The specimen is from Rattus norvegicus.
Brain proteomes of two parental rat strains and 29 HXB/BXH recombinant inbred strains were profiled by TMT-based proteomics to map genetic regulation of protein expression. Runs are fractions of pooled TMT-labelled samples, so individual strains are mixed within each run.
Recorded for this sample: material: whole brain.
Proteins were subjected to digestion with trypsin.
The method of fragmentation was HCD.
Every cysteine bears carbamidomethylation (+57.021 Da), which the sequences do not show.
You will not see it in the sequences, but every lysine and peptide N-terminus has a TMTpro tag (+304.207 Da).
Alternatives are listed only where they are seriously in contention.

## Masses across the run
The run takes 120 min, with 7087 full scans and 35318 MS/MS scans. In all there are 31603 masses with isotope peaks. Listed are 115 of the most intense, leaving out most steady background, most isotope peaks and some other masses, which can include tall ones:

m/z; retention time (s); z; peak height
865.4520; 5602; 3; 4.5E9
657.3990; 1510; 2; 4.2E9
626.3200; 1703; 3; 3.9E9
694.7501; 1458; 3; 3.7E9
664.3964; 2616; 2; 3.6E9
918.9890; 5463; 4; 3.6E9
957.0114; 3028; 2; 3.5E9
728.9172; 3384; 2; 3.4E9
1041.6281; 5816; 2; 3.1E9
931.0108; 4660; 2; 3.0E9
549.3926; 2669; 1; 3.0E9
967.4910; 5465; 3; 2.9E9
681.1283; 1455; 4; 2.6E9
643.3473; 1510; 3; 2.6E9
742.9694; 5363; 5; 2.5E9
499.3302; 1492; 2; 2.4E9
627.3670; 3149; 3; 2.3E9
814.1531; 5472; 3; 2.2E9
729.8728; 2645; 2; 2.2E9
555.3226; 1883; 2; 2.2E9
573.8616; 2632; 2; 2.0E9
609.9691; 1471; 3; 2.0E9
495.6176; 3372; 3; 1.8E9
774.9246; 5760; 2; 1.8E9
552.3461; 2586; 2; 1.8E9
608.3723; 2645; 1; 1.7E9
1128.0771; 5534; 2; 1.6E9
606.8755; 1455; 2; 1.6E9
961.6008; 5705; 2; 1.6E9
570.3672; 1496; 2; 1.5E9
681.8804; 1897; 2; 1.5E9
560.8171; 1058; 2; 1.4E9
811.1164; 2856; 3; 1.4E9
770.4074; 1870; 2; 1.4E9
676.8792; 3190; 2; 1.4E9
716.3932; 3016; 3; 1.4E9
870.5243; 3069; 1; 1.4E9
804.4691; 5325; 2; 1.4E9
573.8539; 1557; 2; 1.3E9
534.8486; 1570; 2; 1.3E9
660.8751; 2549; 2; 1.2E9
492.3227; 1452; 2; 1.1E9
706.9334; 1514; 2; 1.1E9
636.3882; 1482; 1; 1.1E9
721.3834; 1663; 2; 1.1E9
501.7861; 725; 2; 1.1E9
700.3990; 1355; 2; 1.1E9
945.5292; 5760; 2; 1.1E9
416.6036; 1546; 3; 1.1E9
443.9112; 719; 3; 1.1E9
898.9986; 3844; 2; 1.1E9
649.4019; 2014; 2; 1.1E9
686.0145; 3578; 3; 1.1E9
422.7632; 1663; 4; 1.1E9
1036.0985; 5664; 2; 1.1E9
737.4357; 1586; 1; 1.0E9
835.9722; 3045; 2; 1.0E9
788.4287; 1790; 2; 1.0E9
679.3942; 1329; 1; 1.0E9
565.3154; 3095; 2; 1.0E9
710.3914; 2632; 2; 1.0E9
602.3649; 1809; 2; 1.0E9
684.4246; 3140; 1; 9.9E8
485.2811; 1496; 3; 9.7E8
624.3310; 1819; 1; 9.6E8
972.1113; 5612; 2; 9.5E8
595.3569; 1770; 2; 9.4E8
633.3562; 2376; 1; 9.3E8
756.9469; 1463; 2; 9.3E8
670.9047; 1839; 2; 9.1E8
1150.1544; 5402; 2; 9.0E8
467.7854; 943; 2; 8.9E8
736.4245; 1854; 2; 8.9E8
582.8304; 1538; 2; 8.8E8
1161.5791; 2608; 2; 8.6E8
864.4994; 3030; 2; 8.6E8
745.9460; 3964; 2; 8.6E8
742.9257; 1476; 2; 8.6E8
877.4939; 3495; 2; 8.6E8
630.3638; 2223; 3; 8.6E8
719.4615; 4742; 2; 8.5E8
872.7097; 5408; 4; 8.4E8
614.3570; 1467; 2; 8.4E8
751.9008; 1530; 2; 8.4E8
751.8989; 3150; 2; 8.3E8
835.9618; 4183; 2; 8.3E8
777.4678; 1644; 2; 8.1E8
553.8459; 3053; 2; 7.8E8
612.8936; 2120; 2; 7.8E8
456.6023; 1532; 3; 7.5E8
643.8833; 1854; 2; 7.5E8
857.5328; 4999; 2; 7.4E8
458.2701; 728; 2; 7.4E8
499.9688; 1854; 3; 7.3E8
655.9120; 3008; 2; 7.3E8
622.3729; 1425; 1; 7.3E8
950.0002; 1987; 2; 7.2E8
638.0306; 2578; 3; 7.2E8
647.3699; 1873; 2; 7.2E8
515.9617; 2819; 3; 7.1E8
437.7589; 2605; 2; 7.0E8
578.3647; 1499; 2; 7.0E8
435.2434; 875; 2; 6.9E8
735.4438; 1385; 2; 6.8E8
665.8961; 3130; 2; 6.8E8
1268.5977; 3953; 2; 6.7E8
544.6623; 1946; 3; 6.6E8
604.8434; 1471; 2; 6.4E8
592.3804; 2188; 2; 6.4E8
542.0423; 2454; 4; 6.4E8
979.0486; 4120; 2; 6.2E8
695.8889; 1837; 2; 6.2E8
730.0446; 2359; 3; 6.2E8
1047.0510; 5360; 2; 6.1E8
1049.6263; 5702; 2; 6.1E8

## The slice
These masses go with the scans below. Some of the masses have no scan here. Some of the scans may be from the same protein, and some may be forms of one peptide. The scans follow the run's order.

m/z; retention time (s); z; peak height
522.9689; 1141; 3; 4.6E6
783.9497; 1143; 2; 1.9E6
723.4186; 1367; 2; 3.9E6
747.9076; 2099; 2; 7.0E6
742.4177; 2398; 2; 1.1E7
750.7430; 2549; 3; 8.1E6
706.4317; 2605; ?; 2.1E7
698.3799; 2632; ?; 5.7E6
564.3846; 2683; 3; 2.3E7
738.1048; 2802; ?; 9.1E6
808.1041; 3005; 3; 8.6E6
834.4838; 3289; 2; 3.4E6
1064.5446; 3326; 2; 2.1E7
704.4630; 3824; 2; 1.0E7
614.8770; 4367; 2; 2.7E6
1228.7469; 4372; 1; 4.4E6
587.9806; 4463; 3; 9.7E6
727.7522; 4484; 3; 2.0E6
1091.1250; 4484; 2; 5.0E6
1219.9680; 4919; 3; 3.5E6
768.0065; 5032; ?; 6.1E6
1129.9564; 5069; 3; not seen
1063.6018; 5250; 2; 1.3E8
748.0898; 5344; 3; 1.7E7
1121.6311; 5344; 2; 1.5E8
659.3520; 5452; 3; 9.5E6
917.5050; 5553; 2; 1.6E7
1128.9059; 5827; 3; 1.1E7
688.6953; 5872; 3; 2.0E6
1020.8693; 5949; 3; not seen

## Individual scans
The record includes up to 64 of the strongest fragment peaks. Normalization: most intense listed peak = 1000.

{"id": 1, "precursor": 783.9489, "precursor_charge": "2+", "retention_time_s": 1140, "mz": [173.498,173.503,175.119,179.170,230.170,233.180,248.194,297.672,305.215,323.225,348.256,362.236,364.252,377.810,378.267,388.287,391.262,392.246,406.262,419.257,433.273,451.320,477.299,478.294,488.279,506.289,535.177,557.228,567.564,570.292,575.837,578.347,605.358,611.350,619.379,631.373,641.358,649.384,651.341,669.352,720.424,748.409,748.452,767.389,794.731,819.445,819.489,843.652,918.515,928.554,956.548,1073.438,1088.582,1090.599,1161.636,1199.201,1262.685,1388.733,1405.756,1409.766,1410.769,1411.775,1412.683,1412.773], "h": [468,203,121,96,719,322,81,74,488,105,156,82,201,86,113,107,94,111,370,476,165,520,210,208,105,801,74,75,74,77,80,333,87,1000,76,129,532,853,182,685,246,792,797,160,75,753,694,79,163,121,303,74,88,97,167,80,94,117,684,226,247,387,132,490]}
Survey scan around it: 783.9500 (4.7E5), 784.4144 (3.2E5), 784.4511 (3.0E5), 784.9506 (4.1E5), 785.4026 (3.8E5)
ID: TATAVAHCK
Conf.: very strong, 99%
Not ruled out: none
Labelled peaks: y1 +K = 451.320, y2 +C = 611.350, y3 +H = 748.409, y4 +A = 819.445, y5 +V = 918.515, y7 +TA = 1090.599, y8 +A = 1161.636, b1 +T = 406.262, b2 +A = 477.299, b3 +T = 578.347, b4 +A = 649.384, b5 +V = 748.452, b6 +A = 819.489, b7 +H = 956.548, b4-H2O = 631.373, a1 = 378.267, a7 = 928.554, tag ion = 305.215

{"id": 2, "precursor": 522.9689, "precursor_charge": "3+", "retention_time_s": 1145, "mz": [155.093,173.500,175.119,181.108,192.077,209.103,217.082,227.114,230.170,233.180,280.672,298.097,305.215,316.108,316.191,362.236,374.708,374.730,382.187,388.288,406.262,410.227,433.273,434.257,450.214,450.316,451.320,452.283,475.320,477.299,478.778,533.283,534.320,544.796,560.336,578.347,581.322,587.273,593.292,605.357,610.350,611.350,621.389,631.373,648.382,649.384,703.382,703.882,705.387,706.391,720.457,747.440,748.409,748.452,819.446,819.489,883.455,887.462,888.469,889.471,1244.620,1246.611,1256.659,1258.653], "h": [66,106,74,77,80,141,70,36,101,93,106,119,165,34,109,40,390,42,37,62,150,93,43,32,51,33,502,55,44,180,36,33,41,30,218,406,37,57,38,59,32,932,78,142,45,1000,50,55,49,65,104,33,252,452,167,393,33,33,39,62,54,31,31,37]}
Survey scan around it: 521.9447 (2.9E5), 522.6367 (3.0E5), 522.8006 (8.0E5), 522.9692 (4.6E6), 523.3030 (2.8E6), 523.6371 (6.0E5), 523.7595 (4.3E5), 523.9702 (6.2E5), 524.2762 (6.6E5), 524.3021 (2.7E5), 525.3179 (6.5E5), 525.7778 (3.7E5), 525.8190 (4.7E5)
The same neutral mass as scan 1, at another charge and at about the same time. Shared peaks include scan 1's b3, b4, b5, b6, y1, y2, y3 and y4.
ID: TATAVAHCK
Conf.: very strong, 99%
Not ruled out: none
Labelled peaks: y1 +K = 451.320, y2 +C = 611.350, y3 +H = 748.409, y3^2 = 374.708, y4 +A = 819.446, y4^2 = 410.227, y8^2 = 581.322, b1 +T = 406.262, b2 +A = 477.299, b3 +T = 578.347, b4 +A = 649.384, b5 +V = 748.452, b6 +A = 819.489, b7^2 +H = 478.778, b3-H2O = 560.336, b4-H2O = 631.373, a4 = 621.389, a5 = 720.457, internal AH-CO = 181.108, internal AH = 209.103, internal HC = 298.097, tag ion = 305.215

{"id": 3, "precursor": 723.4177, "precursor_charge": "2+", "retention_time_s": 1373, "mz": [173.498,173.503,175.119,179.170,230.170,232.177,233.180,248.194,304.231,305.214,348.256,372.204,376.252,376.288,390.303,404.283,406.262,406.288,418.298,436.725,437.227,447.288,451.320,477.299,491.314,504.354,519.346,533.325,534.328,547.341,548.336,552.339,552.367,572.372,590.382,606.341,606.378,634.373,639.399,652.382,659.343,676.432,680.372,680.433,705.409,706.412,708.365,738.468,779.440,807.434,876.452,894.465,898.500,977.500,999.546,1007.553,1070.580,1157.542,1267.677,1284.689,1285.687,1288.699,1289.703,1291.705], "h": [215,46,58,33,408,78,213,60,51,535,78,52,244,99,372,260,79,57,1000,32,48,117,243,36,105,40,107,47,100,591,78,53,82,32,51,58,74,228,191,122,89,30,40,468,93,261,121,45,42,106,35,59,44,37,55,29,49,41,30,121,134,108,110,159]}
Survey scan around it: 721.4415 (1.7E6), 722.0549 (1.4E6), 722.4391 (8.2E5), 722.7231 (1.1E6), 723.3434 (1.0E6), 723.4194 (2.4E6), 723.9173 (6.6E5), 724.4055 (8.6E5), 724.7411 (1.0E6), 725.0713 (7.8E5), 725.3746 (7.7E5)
ID: AATCVSTK
Conf.: very strong, 99%
Not ruled out: none
Labelled peaks: y1 +K = 451.320, y2 +T = 552.367, y3 +S = 639.399, y4 +V = 738.468, y5 +C = 898.500, y6 +T = 999.546, y7 +A = 1070.580, b1 +A = 376.252, b2 +A = 447.288, b3 +T = 548.336, b4 +C = 708.365, b5 +V = 807.434, b6 +S = 894.465, b6-H2O = 876.452, b7-H2O = 977.500, a1 = 348.256, a4 = 680.372, a5 = 779.440, tag ion = 305.214

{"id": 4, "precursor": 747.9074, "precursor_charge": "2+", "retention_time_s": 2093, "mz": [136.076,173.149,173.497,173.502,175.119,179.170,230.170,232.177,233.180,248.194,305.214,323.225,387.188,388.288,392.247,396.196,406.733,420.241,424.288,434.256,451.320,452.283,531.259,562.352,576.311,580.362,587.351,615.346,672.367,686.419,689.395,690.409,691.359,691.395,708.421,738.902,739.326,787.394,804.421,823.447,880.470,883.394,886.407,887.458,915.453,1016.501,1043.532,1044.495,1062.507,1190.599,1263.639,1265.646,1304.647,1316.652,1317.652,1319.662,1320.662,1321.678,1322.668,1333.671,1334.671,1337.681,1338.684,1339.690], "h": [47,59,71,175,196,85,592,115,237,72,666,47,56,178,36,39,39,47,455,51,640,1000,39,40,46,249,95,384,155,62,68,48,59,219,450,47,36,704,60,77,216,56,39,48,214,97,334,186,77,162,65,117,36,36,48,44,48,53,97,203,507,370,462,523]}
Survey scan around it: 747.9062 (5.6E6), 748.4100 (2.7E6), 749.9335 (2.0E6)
ID: FYGDQEK
Conf.: very strong, 99%
Not ruled out: none
Labelled peaks: y1 +K = 451.320, y2 +E = 580.362, y3 +Q = 708.421, y4 +D = 823.447, y5 +G = 880.470, y6 +Y = 1043.532, b1 +F = 452.283, b2 +Y = 615.346, b3 +G = 672.367, b4 +D = 787.394, b5 +Q = 915.453, b6 +E = 1044.495, y2-H2O = 562.352, y3-H2O = 690.409, y3-NH3 = 691.395, a1 = 424.288, a2 = 587.351, a5 = 887.458, a6 = 1016.501, precursor-H2O^2 = 738.902, immonium Y = 136.076, tag ion = 305.214

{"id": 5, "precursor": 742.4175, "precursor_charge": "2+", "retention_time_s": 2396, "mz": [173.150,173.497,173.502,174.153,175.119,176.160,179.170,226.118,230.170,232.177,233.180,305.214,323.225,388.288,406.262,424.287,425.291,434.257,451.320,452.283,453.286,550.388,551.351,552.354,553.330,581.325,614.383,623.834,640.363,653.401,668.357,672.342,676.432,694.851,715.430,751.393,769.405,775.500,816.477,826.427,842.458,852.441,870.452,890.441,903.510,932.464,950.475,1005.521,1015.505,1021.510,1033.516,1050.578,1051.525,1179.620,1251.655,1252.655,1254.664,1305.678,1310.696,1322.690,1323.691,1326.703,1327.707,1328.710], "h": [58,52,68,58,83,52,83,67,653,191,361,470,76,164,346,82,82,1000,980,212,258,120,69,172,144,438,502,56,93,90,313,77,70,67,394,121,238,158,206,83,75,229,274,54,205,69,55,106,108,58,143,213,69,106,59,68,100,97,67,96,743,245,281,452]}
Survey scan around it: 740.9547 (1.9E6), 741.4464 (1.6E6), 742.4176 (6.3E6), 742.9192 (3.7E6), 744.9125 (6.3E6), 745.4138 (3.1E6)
ID: EFSTTYK
Conf.: very strong, 98%
Not ruled out: none
Labelled peaks: y1 +K = 451.320, y2 +Y = 614.383, y3 +T = 715.430, y4 +T = 816.477, y5 +S = 903.510, y6 +F = 1050.578, b1 +E = 434.257, b2 +F = 581.325, b3 +S = 668.357, b4 +T = 769.405, b5 +T = 870.452, b6 +Y = 1033.516, b4-H2O = 751.393, b5-H2O = 852.441, b6-H2O = 1015.505, a1 = 406.262, a2 = 553.330, a3 = 640.363, a5 = 842.458, a6 = 1005.521, tag ion = 305.214

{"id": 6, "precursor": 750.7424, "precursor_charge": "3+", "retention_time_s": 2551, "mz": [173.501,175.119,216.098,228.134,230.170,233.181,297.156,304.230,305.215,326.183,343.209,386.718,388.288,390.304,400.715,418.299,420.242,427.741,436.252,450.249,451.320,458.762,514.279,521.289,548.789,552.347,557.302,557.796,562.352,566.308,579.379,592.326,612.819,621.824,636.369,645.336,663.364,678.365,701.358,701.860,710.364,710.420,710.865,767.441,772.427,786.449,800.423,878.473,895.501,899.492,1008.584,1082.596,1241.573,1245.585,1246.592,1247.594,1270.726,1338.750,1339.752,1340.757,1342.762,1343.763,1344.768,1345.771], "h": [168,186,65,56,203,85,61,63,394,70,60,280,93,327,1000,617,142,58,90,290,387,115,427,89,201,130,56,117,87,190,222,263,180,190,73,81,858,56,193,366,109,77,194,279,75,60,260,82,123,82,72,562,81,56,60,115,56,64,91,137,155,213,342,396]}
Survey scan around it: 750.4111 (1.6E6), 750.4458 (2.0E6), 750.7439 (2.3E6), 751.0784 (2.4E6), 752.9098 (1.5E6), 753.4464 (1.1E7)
ID: DTAAHVQSQLQGMQK
Conf.: very strong, 99%
Not ruled out: none
Labelled peaks: y1 +K = 451.320, y2 +Q = 579.379, y3 +M = 710.420, y4 +G = 767.441, y5 +Q = 895.501, y6 +L = 1008.584, b1 +D = 420.242, b2 +T = 521.289, b3 +A = 592.326, b4 +A = 663.364, b5 +H = 800.423, b5^2 = 400.715, b6 +V = 899.492, b6^2 = 450.249, b7^2 +Q = 514.279, b8^2 +S = 557.796, b9^2 +Q = 621.824, b10^2 +L = 678.365, y2-NH3 = 562.352, y5-NH3 = 878.473, b8-H2O^2 = 548.789, b9-H2O^2 = 612.819, a5 = 772.427, internal QS = 216.098, internal VQ = 228.134, tag ion = 305.215

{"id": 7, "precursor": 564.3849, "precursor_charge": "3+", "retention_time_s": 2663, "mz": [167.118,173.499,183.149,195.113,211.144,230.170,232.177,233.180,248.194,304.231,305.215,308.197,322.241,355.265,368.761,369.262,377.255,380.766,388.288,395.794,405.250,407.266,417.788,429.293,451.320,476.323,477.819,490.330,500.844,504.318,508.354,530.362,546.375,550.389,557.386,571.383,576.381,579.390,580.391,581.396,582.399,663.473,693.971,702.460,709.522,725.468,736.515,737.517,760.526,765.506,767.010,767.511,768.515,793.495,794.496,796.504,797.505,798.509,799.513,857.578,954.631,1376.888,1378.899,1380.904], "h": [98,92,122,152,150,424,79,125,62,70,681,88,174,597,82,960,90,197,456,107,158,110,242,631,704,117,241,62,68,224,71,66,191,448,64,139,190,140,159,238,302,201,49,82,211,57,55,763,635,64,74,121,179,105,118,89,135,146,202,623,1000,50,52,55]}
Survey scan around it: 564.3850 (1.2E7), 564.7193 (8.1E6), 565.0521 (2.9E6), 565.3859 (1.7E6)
ID: KPPPLVK
Conf.: very strong, 99%
Not ruled out: none
Labelled peaks: y1 +K = 451.320, y2 +V = 550.389, y3 +L = 663.473, y4 +P = 760.526, y4^2 = 380.766, y5 +P = 857.578, y5^2 = 429.293, y6 +P = 954.631, y6^2 = 477.819, b1 +K = 737.517, b1^2 = 369.262, b2^2 +P = 417.788, b5^2 +PPL = 571.383, a1 = 709.522, internal PP-CO = 167.118, internal PL-CO = 183.149, internal PP = 195.113, internal PL = 211.144, internal PPL = 308.197, internal PPPL = 405.250, internal PPLV = 407.266, internal PPPLV = 504.318, tag ion = 305.215

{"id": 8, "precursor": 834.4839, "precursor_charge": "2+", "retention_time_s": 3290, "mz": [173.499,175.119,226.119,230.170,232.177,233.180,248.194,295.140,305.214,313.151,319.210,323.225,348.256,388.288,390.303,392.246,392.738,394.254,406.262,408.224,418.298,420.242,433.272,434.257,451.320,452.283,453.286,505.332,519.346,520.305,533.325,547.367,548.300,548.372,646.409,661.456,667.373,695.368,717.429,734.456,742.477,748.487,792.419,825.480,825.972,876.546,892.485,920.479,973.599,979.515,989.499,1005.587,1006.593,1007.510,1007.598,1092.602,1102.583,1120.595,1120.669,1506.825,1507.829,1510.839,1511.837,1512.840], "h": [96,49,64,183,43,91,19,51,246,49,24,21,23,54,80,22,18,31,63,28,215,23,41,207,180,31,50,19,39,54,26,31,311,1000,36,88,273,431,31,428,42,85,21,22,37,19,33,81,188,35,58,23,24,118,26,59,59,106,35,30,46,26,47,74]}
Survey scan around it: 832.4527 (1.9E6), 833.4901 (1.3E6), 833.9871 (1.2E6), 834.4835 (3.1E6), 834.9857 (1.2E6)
ID: ENFPQSLPK
Conf.: very strong, 99%
Not ruled out: none
Labelled peaks: y1 +K = 451.320, y2 +P = 548.372, y3 +L = 661.456, y4 +S = 748.487, y5 +Q = 876.546, y6 +P = 973.599, y7 +F = 1120.669, b1 +E = 434.257, b2 +N = 548.300, b3 +F = 695.368, b4 +P = 792.419, b5 +Q = 920.479, b6 +S = 1007.510, b7 +L = 1120.595, b6-H2O = 989.499, b7-H2O = 1102.583, a1 = 406.262, a2 = 520.305, a3 = 667.373, a5 = 892.485, a6 = 979.515, a7 = 1092.602, precursor-H2O^2 = 825.480, precursor-NH3^2 = 825.972, internal PQ = 226.119, internal PQS-H2O = 295.140, internal PQS = 313.151, tag ion = 305.214

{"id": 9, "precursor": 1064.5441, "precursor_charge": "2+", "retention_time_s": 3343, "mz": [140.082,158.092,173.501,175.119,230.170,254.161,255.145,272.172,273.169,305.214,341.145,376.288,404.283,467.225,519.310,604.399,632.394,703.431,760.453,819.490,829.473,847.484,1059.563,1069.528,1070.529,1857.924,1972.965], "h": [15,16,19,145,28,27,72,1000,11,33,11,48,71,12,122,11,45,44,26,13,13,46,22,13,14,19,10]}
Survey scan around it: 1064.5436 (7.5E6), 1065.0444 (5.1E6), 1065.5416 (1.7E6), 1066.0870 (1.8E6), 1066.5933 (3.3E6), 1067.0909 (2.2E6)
ID: VDLAGSPDQEASGLPDPR
Conf.: very strong, 99%
Not ruled out: none
Labelled peaks: y1 +R = 175.119, y2 +P = 272.172, y10 = 1069.528, b1 +V = 404.283, b2 +D = 519.310, b3 +L = 632.394, b4 +A = 703.431, b5 +G = 760.453, b6 +S = 847.484, b8 +PD = 1059.563, y1-NH3 = 158.092, y2-H2O = 254.161, y2-NH3 = 255.145, y4-NH3 = 467.225, b6-H2O = 829.473, a1 = 376.288, a3 = 604.399, a6 = 819.490, internal PDQ = 341.145, tag ion = 305.214, y10 isotope = 1070.529

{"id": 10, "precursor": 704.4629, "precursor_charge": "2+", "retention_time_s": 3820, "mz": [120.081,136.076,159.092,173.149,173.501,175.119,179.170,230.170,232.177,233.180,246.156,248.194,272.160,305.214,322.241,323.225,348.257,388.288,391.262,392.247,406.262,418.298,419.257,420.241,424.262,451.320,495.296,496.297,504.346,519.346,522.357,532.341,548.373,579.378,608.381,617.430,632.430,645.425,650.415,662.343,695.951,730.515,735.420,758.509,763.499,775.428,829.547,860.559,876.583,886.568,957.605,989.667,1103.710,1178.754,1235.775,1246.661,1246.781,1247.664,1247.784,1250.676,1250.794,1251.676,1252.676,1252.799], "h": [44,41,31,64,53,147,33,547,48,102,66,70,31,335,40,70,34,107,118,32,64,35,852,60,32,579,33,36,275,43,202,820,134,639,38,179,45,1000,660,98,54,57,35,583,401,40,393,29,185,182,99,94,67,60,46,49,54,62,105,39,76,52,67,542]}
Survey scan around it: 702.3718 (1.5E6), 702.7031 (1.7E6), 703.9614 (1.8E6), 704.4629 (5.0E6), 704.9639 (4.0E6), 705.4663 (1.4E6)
ID: NLLLAGAK
Conf.: very strong, 99%
Not ruled out: none
Labelled peaks: y1 +K = 451.320, y2 +A = 522.357, y3 +G = 579.378, y4 +A = 650.415, y5 +L = 763.499, y6 +L = 876.583, y7 +L = 989.667, b1 +N = 419.257, b2 +L = 532.341, b3 +L = 645.425, b4 +L = 758.509, b5 +A = 829.547, b6 +G = 886.568, b7 +A = 957.605, a1 = 391.262, a2 = 504.346, a3 = 617.430, a4 = 730.515, precursor-NH3^2 = 695.951, tag ion = 305.214

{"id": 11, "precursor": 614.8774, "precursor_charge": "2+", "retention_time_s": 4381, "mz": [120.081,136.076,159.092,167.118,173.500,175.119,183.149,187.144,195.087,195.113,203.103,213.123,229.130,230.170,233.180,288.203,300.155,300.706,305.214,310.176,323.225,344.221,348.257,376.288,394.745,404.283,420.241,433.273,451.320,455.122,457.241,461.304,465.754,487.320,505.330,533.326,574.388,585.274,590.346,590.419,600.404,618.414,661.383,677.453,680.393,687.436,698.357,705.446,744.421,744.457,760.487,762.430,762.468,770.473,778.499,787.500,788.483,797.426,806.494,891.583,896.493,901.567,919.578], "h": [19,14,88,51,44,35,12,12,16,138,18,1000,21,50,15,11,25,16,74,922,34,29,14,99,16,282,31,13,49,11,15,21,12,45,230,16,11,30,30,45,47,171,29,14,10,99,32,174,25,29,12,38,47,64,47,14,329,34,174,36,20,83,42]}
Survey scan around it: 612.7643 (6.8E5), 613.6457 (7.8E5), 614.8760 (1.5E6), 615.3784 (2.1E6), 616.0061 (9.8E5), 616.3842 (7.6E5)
ID: VTISTLPPP
Conf.: very strong, 99%
Not ruled out: none
Labelled peaks: y2 +PP = 213.123, y3 +P = 310.176, b1 +V = 404.283, b2 +T = 505.330, b3 +I = 618.414, b4 +S = 705.446, b5 +T = 806.494, b6 +L = 919.578, y2-H2O = 195.113, b2-H2O = 487.320, b3-H2O = 600.404, b4-H2O = 687.436, b5-H2O = 788.483, b6-H2O = 901.567, a1 = 376.288, a3 = 590.419, a4 = 677.453, a5 = 778.499, a6 = 891.583, tag ion = 305.214

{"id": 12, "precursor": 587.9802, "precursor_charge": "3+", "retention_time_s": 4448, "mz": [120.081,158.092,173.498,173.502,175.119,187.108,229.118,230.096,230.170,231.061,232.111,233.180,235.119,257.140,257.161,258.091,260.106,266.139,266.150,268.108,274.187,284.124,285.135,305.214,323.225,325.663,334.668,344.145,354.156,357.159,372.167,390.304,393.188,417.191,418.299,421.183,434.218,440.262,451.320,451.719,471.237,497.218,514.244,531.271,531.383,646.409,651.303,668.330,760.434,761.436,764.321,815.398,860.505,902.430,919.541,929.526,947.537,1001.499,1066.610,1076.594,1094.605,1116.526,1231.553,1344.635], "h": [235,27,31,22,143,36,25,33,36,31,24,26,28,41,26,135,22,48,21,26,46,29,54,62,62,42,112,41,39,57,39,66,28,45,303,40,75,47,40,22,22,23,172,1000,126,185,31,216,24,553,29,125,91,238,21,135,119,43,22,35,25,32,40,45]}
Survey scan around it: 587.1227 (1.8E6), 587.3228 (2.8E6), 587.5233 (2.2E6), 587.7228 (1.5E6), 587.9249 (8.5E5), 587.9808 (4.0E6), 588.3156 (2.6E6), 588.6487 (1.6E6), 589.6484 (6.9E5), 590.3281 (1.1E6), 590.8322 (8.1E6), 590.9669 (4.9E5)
ID: LLDDVSFHPCVR
Conf.: very strong, 99%
Not ruled out: none
Labelled peaks: y1 +R = 175.119, y2 +V = 274.187, y3 +C = 434.218, y4 +P = 531.271, y4^2 = 266.139, y5 +H = 668.330, y5^2 = 334.668, y6 +F = 815.398, y7 +S = 902.430, y7^2 = 451.719, y8 +V = 1001.499, y9 +D = 1116.526, y10 +D = 1231.553, y11 +L = 1344.635, b1 +L = 418.299, b2 +L = 531.383, b3 +D = 646.409, b4 +D = 761.436, b5 +V = 860.505, b6 +S = 947.537, b7 +F = 1094.605, y1-NH3 = 158.092, y2-NH3 = 257.161, y3-NH3 = 417.191, y4-NH3 = 514.244, y5-NH3 = 651.303, b6-H2O = 929.526, b7-H2O = 1076.594, a1 = 390.304, a6 = 919.541, a7 = 1066.610, internal VS = 187.108, internal LD = 229.118, internal PC-CO = 230.096, internal DD = 231.061, internal CV-CO = 232.111, internal HP = 235.119, internal FH-CO = 257.140, internal PC = 258.091, internal CV = 260.106, internal FH = 285.135, internal LDD = 344.145, internal SFH-H2O = 354.156, internal PCV = 357.159, internal SFH = 372.167, internal VSFH = 471.237, immonium F = 120.081, tag ion = 305.214

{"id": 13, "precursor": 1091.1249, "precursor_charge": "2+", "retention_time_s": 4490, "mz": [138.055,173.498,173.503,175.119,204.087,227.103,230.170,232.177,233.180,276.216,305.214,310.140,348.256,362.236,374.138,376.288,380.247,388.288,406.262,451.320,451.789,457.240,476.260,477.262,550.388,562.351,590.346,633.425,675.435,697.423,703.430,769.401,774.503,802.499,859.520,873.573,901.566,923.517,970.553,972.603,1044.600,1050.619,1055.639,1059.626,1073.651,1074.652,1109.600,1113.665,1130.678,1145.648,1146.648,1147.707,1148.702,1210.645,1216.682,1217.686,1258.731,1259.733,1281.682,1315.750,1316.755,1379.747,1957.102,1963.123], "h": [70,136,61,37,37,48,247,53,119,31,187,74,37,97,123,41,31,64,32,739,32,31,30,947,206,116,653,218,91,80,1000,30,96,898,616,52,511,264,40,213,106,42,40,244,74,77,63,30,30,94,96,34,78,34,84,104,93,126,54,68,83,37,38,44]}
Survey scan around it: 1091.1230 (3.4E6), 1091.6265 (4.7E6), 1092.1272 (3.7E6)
ID: GDILVVATGQPEM(ox)VK
Conf.: very strong, 99%
Not ruled out: none
Labelled peaks: y1 +K = 451.320, y2 +V = 550.388, y3 +M(ox) = 697.423, y5 +PE = 923.517, y10 = 1379.747, b1 +G = 362.236, b2 +D = 477.262, b3 +I = 590.346, b4 +L = 703.430, b5 +V = 802.499, b6 +V = 901.566, b7 +A = 972.603, b8 +T = 1073.651, b9 +G = 1130.678, b10 +Q = 1258.731, y3-CH4SO = 633.425, y5-CH4SO = 859.520, y7-CH4SO = 1044.600, y8-CH4SO = 1145.648, y9-CH4SO = 1216.682, y10-CH4SO = 1315.750, b8-H2O = 1055.639, a3 = 562.351, a4 = 675.435, a5 = 774.503, a6 = 873.573, internal PE = 227.103, internal PEM(ox) = 374.138, tag ion = 305.214, b8 isotope = 1074.652, y8-CH4SO isotope = 1146.648, y9-CH4SO isotope = 1217.686, b10 isotope = 1259.733, y10-CH4SO isotope = 1316.755

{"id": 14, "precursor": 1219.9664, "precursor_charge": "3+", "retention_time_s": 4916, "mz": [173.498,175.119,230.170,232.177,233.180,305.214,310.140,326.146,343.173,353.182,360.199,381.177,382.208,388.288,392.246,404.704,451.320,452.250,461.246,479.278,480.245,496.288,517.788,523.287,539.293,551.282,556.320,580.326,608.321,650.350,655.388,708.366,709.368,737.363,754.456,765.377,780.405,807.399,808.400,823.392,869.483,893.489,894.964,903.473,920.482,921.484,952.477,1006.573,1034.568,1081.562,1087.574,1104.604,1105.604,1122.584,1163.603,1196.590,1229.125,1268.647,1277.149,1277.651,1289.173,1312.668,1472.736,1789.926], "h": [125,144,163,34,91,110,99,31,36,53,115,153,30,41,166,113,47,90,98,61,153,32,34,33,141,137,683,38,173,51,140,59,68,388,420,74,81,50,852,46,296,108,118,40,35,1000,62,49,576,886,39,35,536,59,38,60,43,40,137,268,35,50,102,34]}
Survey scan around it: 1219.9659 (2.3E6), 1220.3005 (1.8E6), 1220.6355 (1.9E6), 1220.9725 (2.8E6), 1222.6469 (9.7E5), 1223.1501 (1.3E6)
ID: SSEEALIAPPDAVAVDCKDPDDVVPVGQR
Conf.: very strong, 99%
Not ruled out: none
Labelled peaks: y1 +R = 175.119, y3 +GQ = 360.199, y5 +PV = 556.320, y6 +V = 655.388, y7 +V = 754.456, y8 +D = 869.483, y10 +PD = 1081.562, y11 +D = 1196.590, y13^2 +CK = 894.964, y14^2 +D = 952.477, y18^2 = 1122.584, y21^2 +PPD = 1277.149, y22^2 +A = 1312.668, b1 +S = 392.246, b2 +S = 479.278, b3 +E = 608.321, b4 +E = 737.363, b5 +A = 808.400, b6 +L = 921.484, b7 +I = 1034.568, b8 +A = 1105.604, b19^2 = 1289.173, y3-NH3 = 343.173, y5-NH3 = 539.293, y21-NH3^2 = 1268.647, b6-H2O = 903.473, a3 = 580.326, a4 = 709.368, a5 = 780.405, a6 = 893.489, a7 = 1006.573, internal PPD = 310.140, internal APPD = 381.177, internal PVGQ = 382.208, internal PPDAV = 480.245, internal PPDAVA = 551.282, internal DCK = 708.366, internal DCKD = 823.392, tag ion = 305.214, y21^2 isotope = 1277.651

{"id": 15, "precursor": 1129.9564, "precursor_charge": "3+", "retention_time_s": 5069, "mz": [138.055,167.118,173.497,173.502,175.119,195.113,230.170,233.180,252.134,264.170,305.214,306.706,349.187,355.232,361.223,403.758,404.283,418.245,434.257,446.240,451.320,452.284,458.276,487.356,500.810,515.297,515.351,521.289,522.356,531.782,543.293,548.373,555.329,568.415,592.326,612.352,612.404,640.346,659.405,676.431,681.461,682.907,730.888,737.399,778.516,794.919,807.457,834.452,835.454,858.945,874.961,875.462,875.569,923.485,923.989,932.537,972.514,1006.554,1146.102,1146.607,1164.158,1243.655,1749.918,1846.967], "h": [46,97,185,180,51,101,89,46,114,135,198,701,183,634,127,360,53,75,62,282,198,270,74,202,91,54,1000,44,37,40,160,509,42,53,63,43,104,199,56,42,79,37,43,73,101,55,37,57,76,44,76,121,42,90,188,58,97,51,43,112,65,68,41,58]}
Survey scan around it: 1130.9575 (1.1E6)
ID: PIPPPPPPPPGPPPPPTFSQANTEQPK
Conf.: strong, 90%
Not ruled out: none
Labelled peaks: y1 +K = 451.320, y2 +P = 548.373, y3 +Q = 676.431, y13^2 = 874.961, y14^2 +P = 923.485, y19^2 = 1146.102, b2 +PI = 515.351, b3 +P = 612.404, y3-NH3 = 659.405, a2 = 487.356, internal PPG = 252.134, internal PPPG = 349.187, internal PPPPG = 446.240, internal PPPPPG = 543.293, tag ion = 305.214, y13^2 isotope = 875.462, y14^2 isotope = 923.989, y19^2 isotope = 1146.607

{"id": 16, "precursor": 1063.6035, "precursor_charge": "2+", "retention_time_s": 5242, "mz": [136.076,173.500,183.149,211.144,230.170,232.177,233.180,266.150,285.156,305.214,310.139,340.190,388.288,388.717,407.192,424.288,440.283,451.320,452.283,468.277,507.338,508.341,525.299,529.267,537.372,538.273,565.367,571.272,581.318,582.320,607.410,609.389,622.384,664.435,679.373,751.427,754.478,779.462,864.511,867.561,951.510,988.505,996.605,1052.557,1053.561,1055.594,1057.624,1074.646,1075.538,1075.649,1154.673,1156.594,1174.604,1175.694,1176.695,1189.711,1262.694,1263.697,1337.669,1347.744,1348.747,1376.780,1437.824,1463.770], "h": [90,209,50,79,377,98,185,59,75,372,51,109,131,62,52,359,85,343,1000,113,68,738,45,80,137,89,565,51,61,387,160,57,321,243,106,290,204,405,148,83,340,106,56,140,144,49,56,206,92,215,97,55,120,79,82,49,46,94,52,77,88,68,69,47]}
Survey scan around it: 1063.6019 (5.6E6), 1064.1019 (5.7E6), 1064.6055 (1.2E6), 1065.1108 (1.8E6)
ID: FIVDGDTPLIENGK
Conf.: very strong, 99%
Not ruled out: none
Labelled peaks: y1 +K = 451.320, y2 +G = 508.341, y3 +N = 622.384, y4 +E = 751.427, y5 +I = 864.511, y7 +PL = 1074.646, y8 +T = 1175.694, y10 +GD = 1347.744, b1 +F = 452.283, b2 +I = 565.367, b3 +V = 664.435, b4 +D = 779.462, b6 +GD = 951.510, b7 +T = 1052.557, b9 +PL = 1262.694, y7-NH3 = 1057.624, a1 = 424.288, a2 = 537.372, internal PL-CO = 183.149, internal PL = 211.144, tag ion = 305.214, b7 isotope = 1053.561, y7 isotope = 1075.649, y8 isotope = 1176.695, y10 isotope = 1348.747

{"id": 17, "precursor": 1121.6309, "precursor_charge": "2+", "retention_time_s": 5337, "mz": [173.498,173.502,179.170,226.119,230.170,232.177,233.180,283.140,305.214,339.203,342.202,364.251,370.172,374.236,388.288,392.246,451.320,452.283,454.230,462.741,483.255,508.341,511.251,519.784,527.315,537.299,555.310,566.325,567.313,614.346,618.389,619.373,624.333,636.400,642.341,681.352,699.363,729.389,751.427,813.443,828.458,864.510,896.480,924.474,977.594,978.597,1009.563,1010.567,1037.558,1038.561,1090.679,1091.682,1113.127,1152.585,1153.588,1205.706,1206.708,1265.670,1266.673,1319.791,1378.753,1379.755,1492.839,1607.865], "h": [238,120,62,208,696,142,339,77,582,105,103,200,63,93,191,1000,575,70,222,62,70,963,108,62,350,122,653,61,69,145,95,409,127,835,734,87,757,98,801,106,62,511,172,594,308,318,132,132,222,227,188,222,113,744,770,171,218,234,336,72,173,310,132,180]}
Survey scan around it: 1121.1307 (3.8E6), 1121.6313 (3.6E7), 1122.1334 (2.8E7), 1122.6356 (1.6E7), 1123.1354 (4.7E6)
ID: SYSGPQIDILIDQGK
Conf.: very strong, 99%
Not ruled out: none
Labelled peaks: y1 +K = 451.320, y2 +G = 508.341, y3 +Q = 636.400, y4 +D = 751.427, y5 +I = 864.510, y6 +L = 977.594, y7 +I = 1090.679, y8 +D = 1205.706, b1 +S = 392.246, b2 +Y = 555.310, b3 +S = 642.341, b4 +G = 699.363, b6 +PQ = 924.474, b7 +I = 1037.558, b8 +D = 1152.585, b9 +I = 1265.670, b10 +L = 1378.753, y3-H2O = 618.389, y3-NH3 = 619.373, b2-H2O = 537.299, b3-H2O = 624.333, b4-H2O = 681.352, a1 = 364.251, a2 = 527.315, a3 = 614.346, a6 = 896.480, a7 = 1009.563, precursor-NH3^2 = 1113.127, internal PQ = 226.119, internal GPQ = 283.140, internal PQI = 339.203, internal IDI = 342.202, internal SGPQ = 370.172, internal PQID = 454.230, internal PQIDI = 567.313, tag ion = 305.214, y6 isotope = 978.597, a7 isotope = 1010.567, b7 isotope = 1038.561, y7 isotope = 1091.682, b8 isotope = 1153.588, y8 isotope = 1206.708, b9 isotope = 1266.673

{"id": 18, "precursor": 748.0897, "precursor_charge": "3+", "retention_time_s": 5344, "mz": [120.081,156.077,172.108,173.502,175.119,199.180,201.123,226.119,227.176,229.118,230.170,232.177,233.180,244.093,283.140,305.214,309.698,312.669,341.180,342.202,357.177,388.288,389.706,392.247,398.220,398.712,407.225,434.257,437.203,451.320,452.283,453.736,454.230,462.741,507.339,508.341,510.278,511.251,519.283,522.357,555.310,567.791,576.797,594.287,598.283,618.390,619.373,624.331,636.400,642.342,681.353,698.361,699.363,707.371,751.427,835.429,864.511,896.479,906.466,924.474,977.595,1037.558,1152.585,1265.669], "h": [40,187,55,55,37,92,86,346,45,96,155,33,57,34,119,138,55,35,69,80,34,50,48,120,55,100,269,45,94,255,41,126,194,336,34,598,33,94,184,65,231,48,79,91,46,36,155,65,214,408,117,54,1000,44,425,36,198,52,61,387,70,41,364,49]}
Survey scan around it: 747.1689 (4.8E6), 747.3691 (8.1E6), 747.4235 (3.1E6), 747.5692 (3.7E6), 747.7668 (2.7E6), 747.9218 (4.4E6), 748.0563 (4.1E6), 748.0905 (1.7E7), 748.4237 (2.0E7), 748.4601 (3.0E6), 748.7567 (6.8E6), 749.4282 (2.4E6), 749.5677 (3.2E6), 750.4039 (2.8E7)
The same neutral mass as scan 17, in a different charge state and at about the same time. The peaks in common include scan 17's b8, b9, y1, y2, y3, y4, y5 and y6.
ID: SYSGPQIDILIDQGK
Conf.: very strong, 99%
Not ruled out: none
Labelled peaks: y1 +K = 451.320, y2 +G = 508.341, y3 +Q = 636.400, y4 +D = 751.427, y5 +I = 864.511, y6 +L = 977.595, b1 +S = 392.247, b2 +Y = 555.310, b3 +S = 642.342, b4 +G = 699.363, b6 +PQ = 924.474, b7 +I = 1037.558, b8 +D = 1152.585, b9 +I = 1265.669, y3-H2O = 618.390, y3-NH3 = 619.373, b3-H2O = 624.331, b4-H2O = 681.353, b6-H2O = 906.466, a6 = 896.479, internal IL-CO = 199.180, internal ID-CO = 201.123, internal PQ = 226.119, internal IL = 227.176, internal ID = 229.118, internal DQ = 244.093, internal GPQ = 283.140, internal IDI = 342.202, internal QID = 357.177, internal PQID = 454.230, tag ion = 305.214

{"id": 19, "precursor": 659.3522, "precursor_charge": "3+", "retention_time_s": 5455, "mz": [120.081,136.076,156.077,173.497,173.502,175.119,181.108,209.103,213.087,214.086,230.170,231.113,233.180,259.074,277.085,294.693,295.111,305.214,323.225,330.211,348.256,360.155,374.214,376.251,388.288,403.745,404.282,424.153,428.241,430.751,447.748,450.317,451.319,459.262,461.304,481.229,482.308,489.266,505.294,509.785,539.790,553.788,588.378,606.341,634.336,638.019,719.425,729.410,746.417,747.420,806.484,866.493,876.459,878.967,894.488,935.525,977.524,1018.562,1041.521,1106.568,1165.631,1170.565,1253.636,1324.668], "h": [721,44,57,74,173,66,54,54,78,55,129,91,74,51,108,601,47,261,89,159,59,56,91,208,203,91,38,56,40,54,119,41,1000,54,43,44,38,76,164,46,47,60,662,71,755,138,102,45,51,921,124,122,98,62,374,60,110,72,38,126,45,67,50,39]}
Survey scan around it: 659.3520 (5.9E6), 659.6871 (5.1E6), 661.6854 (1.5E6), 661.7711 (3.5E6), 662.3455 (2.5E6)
ID: AEELFM(ox)EFAHK
Conf.: very strong, 99%
Not ruled out: none
Labelled peaks: y1 +K = 451.319, y2 +H = 588.378, y2^2 = 294.693, y3^2 +A = 330.211, y4 +F = 806.484, y4^2 = 403.745, y5 +E = 935.525, b1 +A = 376.251, b2 +E = 505.294, b3 +E = 634.336, b4 +L = 747.420, b5 +F = 894.488, b6 +M(ox) = 1041.521, b7 +E = 1170.565, y5-H2O^2 = 459.262, y6-CH4SO = 1018.562, y7-CH4SO = 1165.631, b4-H2O = 729.410, b6-CH4SO = 977.524, b7-CH4SO = 1106.568, b8-CH4SO = 1253.636, b9-CH4SO = 1324.668, a1 = 348.256, a3 = 606.341, a4 = 719.425, a5 = 866.493, precursor-CH4SO^3 = 638.019, internal AH-CO = 181.108, internal AH = 209.103, internal M(ox)E-H2O = 259.074, internal M(ox)E = 277.085, internal FM(ox) = 295.111, internal FM(ox)E = 424.153, immonium F = 120.081, tag ion = 305.214

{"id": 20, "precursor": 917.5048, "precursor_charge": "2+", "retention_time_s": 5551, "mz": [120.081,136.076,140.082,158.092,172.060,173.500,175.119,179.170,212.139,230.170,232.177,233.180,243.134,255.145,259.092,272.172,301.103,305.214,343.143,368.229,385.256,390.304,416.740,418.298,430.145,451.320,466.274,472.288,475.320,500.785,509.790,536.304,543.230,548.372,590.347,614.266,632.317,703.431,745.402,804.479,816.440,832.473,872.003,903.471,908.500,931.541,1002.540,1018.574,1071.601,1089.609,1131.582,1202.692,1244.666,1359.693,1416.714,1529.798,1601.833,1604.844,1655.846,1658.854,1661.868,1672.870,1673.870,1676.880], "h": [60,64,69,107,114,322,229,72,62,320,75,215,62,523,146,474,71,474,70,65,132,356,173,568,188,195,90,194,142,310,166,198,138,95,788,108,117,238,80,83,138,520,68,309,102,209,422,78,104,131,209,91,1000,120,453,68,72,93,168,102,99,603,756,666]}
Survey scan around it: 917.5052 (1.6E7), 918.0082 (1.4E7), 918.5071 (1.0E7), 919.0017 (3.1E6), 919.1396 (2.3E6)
ID: LGDLEVSALCSLPR
Conf.: very strong, 99%
Not ruled out: none
Labelled peaks: y1 +R = 175.119, y2 +P = 272.172, y3 +L = 385.256, y4 +S = 472.288, y5 +C = 632.317, y6 +L = 745.402, y7 +A = 816.440, y8 +S = 903.471, y9 +V = 1002.540, y10 +E = 1131.582, y11 +L = 1244.666, y12 +D = 1359.693, y13 +G = 1416.714, b1 +L = 418.298, b2 +G = 475.320, b3 +D = 590.347, b4 +L = 703.431, b5 +E = 832.473, b6 +V = 931.541, b7 +S = 1018.574, b8 +A = 1089.609, b9 +L = 1202.692, y1-NH3 = 158.092, y2-NH3 = 255.145, y3-NH3 = 368.229, b8-H2O = 1071.601, a1 = 390.304, a5 = 804.479, precursor-H2O^2 = 908.500, internal LE = 243.134, tag ion = 305.214

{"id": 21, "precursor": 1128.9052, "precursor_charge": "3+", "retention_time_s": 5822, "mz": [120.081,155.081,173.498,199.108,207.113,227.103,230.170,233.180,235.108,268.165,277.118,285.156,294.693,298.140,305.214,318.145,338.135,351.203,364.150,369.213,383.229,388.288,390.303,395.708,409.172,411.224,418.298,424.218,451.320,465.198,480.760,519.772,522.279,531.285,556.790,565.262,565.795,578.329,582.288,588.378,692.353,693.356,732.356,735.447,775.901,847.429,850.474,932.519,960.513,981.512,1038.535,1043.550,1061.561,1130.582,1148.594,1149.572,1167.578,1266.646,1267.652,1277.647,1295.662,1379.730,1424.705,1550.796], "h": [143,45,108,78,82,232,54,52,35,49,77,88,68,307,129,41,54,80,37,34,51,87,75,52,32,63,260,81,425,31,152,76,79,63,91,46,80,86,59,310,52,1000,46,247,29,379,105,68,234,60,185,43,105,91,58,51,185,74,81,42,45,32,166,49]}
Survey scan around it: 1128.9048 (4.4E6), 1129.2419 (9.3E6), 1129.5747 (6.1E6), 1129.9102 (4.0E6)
ID: ICDPGLTSFEPEALGNLVEGMDFHK
Conf.: very strong, 99%
Not ruled out: none
Labelled peaks: y1 +K = 451.320, y2 +H = 588.378, y2^2 = 294.693, y3 +F = 735.447, y4 +D = 850.474, y5 +M = 981.512, y6 +G = 1038.535, y6^2 = 519.772, y7 +E = 1167.578, y8 +V = 1266.646, y9 +L = 1379.730, y11 +GN = 1550.796, y11^2 = 775.901, b1 +I = 418.298, b2 +C = 578.329, b3 +D = 693.356, b5 +PG = 847.429, b6 +L = 960.513, b7 +T = 1061.561, b8 +S = 1148.594, b9 +F = 1295.662, b10 +E = 1424.705, y7-H2O = 1149.572, b7-H2O = 1043.550, b8-H2O = 1130.582, b9-H2O = 1277.647, a1 = 390.303, a6 = 932.519, internal PG = 155.081, internal EP-CO = 199.108, internal SF-CO = 207.113, internal EP = 227.103, internal SF = 235.108, internal PGL = 268.165, internal FE = 277.118, internal LGN = 285.156, internal PEA = 298.140, internal SFE = 364.150, internal PGLT = 369.213, internal PEAL = 411.224, internal TSFE = 465.198, internal PEALGN = 582.288, immonium F = 120.081, tag ion = 305.214, y8 isotope = 1267.652

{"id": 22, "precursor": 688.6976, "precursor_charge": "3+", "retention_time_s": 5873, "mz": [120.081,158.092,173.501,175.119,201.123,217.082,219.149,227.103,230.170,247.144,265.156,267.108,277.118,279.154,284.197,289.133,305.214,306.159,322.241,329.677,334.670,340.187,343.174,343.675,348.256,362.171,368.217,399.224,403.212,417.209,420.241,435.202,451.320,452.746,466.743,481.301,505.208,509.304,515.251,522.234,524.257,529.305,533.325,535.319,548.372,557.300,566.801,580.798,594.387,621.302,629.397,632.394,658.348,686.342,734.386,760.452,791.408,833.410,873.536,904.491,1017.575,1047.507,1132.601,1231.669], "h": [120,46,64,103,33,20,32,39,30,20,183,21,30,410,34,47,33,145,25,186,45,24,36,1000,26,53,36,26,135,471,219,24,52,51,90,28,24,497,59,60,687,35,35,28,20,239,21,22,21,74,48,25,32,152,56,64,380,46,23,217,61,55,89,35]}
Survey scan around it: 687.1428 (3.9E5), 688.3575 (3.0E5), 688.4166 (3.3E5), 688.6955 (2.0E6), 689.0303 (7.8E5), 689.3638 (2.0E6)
ID: DHEFVDILGLVSEMR
Conf.: very strong, 99%
Not ruled out: none
Labelled peaks: y1 +R = 175.119, y2 +M = 306.159, y3 +E = 435.202, y4 +S = 522.234, y5 +V = 621.302, y6 +L = 734.386, y7 +G = 791.408, y8 +L = 904.491, y8^2 = 452.746, y9 +I = 1017.575, y10 +D = 1132.601, y10^2 = 566.801, y11 +V = 1231.669, b1 +D = 420.241, b2 +H = 557.300, b2^2 = 279.154, b3 +E = 686.342, b3^2 = 343.675, b4 +F = 833.410, b4^2 = 417.209, b5^2 +V = 466.743, b6 +D = 1047.507, b6^2 = 524.257, b7^2 +I = 580.798, y1-NH3 = 158.092, y2-NH3 = 289.133, y4-NH3 = 505.208, b3-H2O^2 = 334.670, b6-H2O^2 = 515.251, a2 = 529.305, a3 = 658.348, internal SE = 217.082, internal FV-CO = 219.149, internal FV = 247.144, internal HE = 267.108, internal EF = 277.118, internal ILG = 284.197, internal FVD = 362.171, internal DILG = 399.224, immonium F = 120.081, tag ion = 305.214

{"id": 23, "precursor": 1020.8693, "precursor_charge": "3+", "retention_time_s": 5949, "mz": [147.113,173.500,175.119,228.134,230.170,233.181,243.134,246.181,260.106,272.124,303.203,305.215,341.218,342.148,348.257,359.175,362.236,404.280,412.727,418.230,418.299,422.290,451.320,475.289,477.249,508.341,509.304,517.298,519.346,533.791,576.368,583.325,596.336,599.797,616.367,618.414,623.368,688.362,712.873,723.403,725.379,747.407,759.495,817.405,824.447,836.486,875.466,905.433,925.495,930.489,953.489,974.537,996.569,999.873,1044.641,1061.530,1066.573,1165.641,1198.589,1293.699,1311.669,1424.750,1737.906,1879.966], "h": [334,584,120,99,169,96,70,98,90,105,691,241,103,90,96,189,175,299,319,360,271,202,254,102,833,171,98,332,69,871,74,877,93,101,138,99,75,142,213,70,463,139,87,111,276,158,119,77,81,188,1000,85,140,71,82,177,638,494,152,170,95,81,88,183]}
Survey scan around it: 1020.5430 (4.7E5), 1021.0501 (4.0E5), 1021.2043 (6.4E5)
ID: ITGM(ox)LLEIDNSELLHMLESPESLR
Conf.: very strong, 99%
Not ruled out: none
Labelled peaks: y1 +R = 175.119, y6 = 688.362, y7 +E = 817.405, y8 +L = 930.489, y9 +M = 1061.530, y10 +H = 1198.589, y10^2 = 599.797, y11 +L = 1311.669, y12 +L = 1424.750, b1 +I = 418.299, b2 +T = 519.346, b3 +G = 576.368, b4 +M(ox) = 723.403, b5 +L = 836.486, y5-H2O = 583.325, tag ion = 305.215

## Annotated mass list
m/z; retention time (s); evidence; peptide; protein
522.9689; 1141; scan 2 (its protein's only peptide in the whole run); TATAVAHCK; Rps16 (rests on one peptide)
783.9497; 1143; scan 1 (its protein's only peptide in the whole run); TATAVAHCK; Rps16 (rests on one peptide)
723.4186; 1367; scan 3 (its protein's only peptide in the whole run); AATCVSTK; Mavs (rests on one peptide)
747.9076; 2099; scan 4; FYGDQEK; Calr
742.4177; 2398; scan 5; EFSTTYK; Spta1
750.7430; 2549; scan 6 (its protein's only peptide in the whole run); DTAAHVQSQLQGMQK; Lama5 (rests on one peptide)
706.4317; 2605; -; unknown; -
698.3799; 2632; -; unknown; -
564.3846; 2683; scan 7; KPPPLVK; Pclo
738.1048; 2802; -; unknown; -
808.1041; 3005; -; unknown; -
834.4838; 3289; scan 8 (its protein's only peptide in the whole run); ENFPQSLPK; Pik3cb (rests on one peptide)
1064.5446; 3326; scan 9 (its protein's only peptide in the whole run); VDLAGSPDQEASGLPDPR; Gpsm1 (rests on one peptide)
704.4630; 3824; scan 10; NLLLAGAK; Ankfy1
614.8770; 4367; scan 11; VTISTLPPP; Psmb6
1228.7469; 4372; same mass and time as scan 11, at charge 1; VTISTLPPP; Psmb6
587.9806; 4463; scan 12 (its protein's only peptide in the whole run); LLDDVSFHPCVR; Ap3m2 (rests on one peptide)
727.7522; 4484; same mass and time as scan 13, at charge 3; GDILVVATGQPEM(ox)VK; Mthfd1
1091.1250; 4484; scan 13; GDILVVATGQPEM(ox)VK; Mthfd1
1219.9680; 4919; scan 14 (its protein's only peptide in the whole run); SSEEALIAPPDAVAVDCKDPDDVVPVGQR; Itm2b (rests on one peptide)
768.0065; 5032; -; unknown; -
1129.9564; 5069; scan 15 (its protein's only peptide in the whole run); PIPPPPPPPPGPPPPPTFSQANTEQPK; Wipf2 (rests on one peptide)
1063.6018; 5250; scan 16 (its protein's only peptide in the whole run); FIVDGDTPLIENGK; Myo1d (rests on one peptide)
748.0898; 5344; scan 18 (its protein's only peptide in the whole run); SYSGPQIDILIDQGK; Esd (rests on one peptide)
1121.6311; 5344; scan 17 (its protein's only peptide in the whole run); SYSGPQIDILIDQGK; Esd (rests on one peptide)
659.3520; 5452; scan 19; AEELFM(ox)EFAHK; Spta1
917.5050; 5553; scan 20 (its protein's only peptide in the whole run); LGDLEVSALCSLPR; Abca1 (rests on one peptide)
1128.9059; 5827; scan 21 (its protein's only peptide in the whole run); ICDPGLTSFEPEALGNLVEGMDFHK; Camk2g (rests on one peptide)
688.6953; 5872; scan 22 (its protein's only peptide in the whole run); DHEFVDILGLVSEMR; Ptpro (rests on one peptide)
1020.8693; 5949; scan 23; ITGM(ox)LLEIDNSELLHMLESPESLR; Pabpc1

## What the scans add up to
- Scans 5 and 19: 2 peptides of Spectrin alpha chain, erythrocytic 1 (Spta1, D4A678). These scans cover residues 2037-2047 and 2271-2277 of its 2415 residues.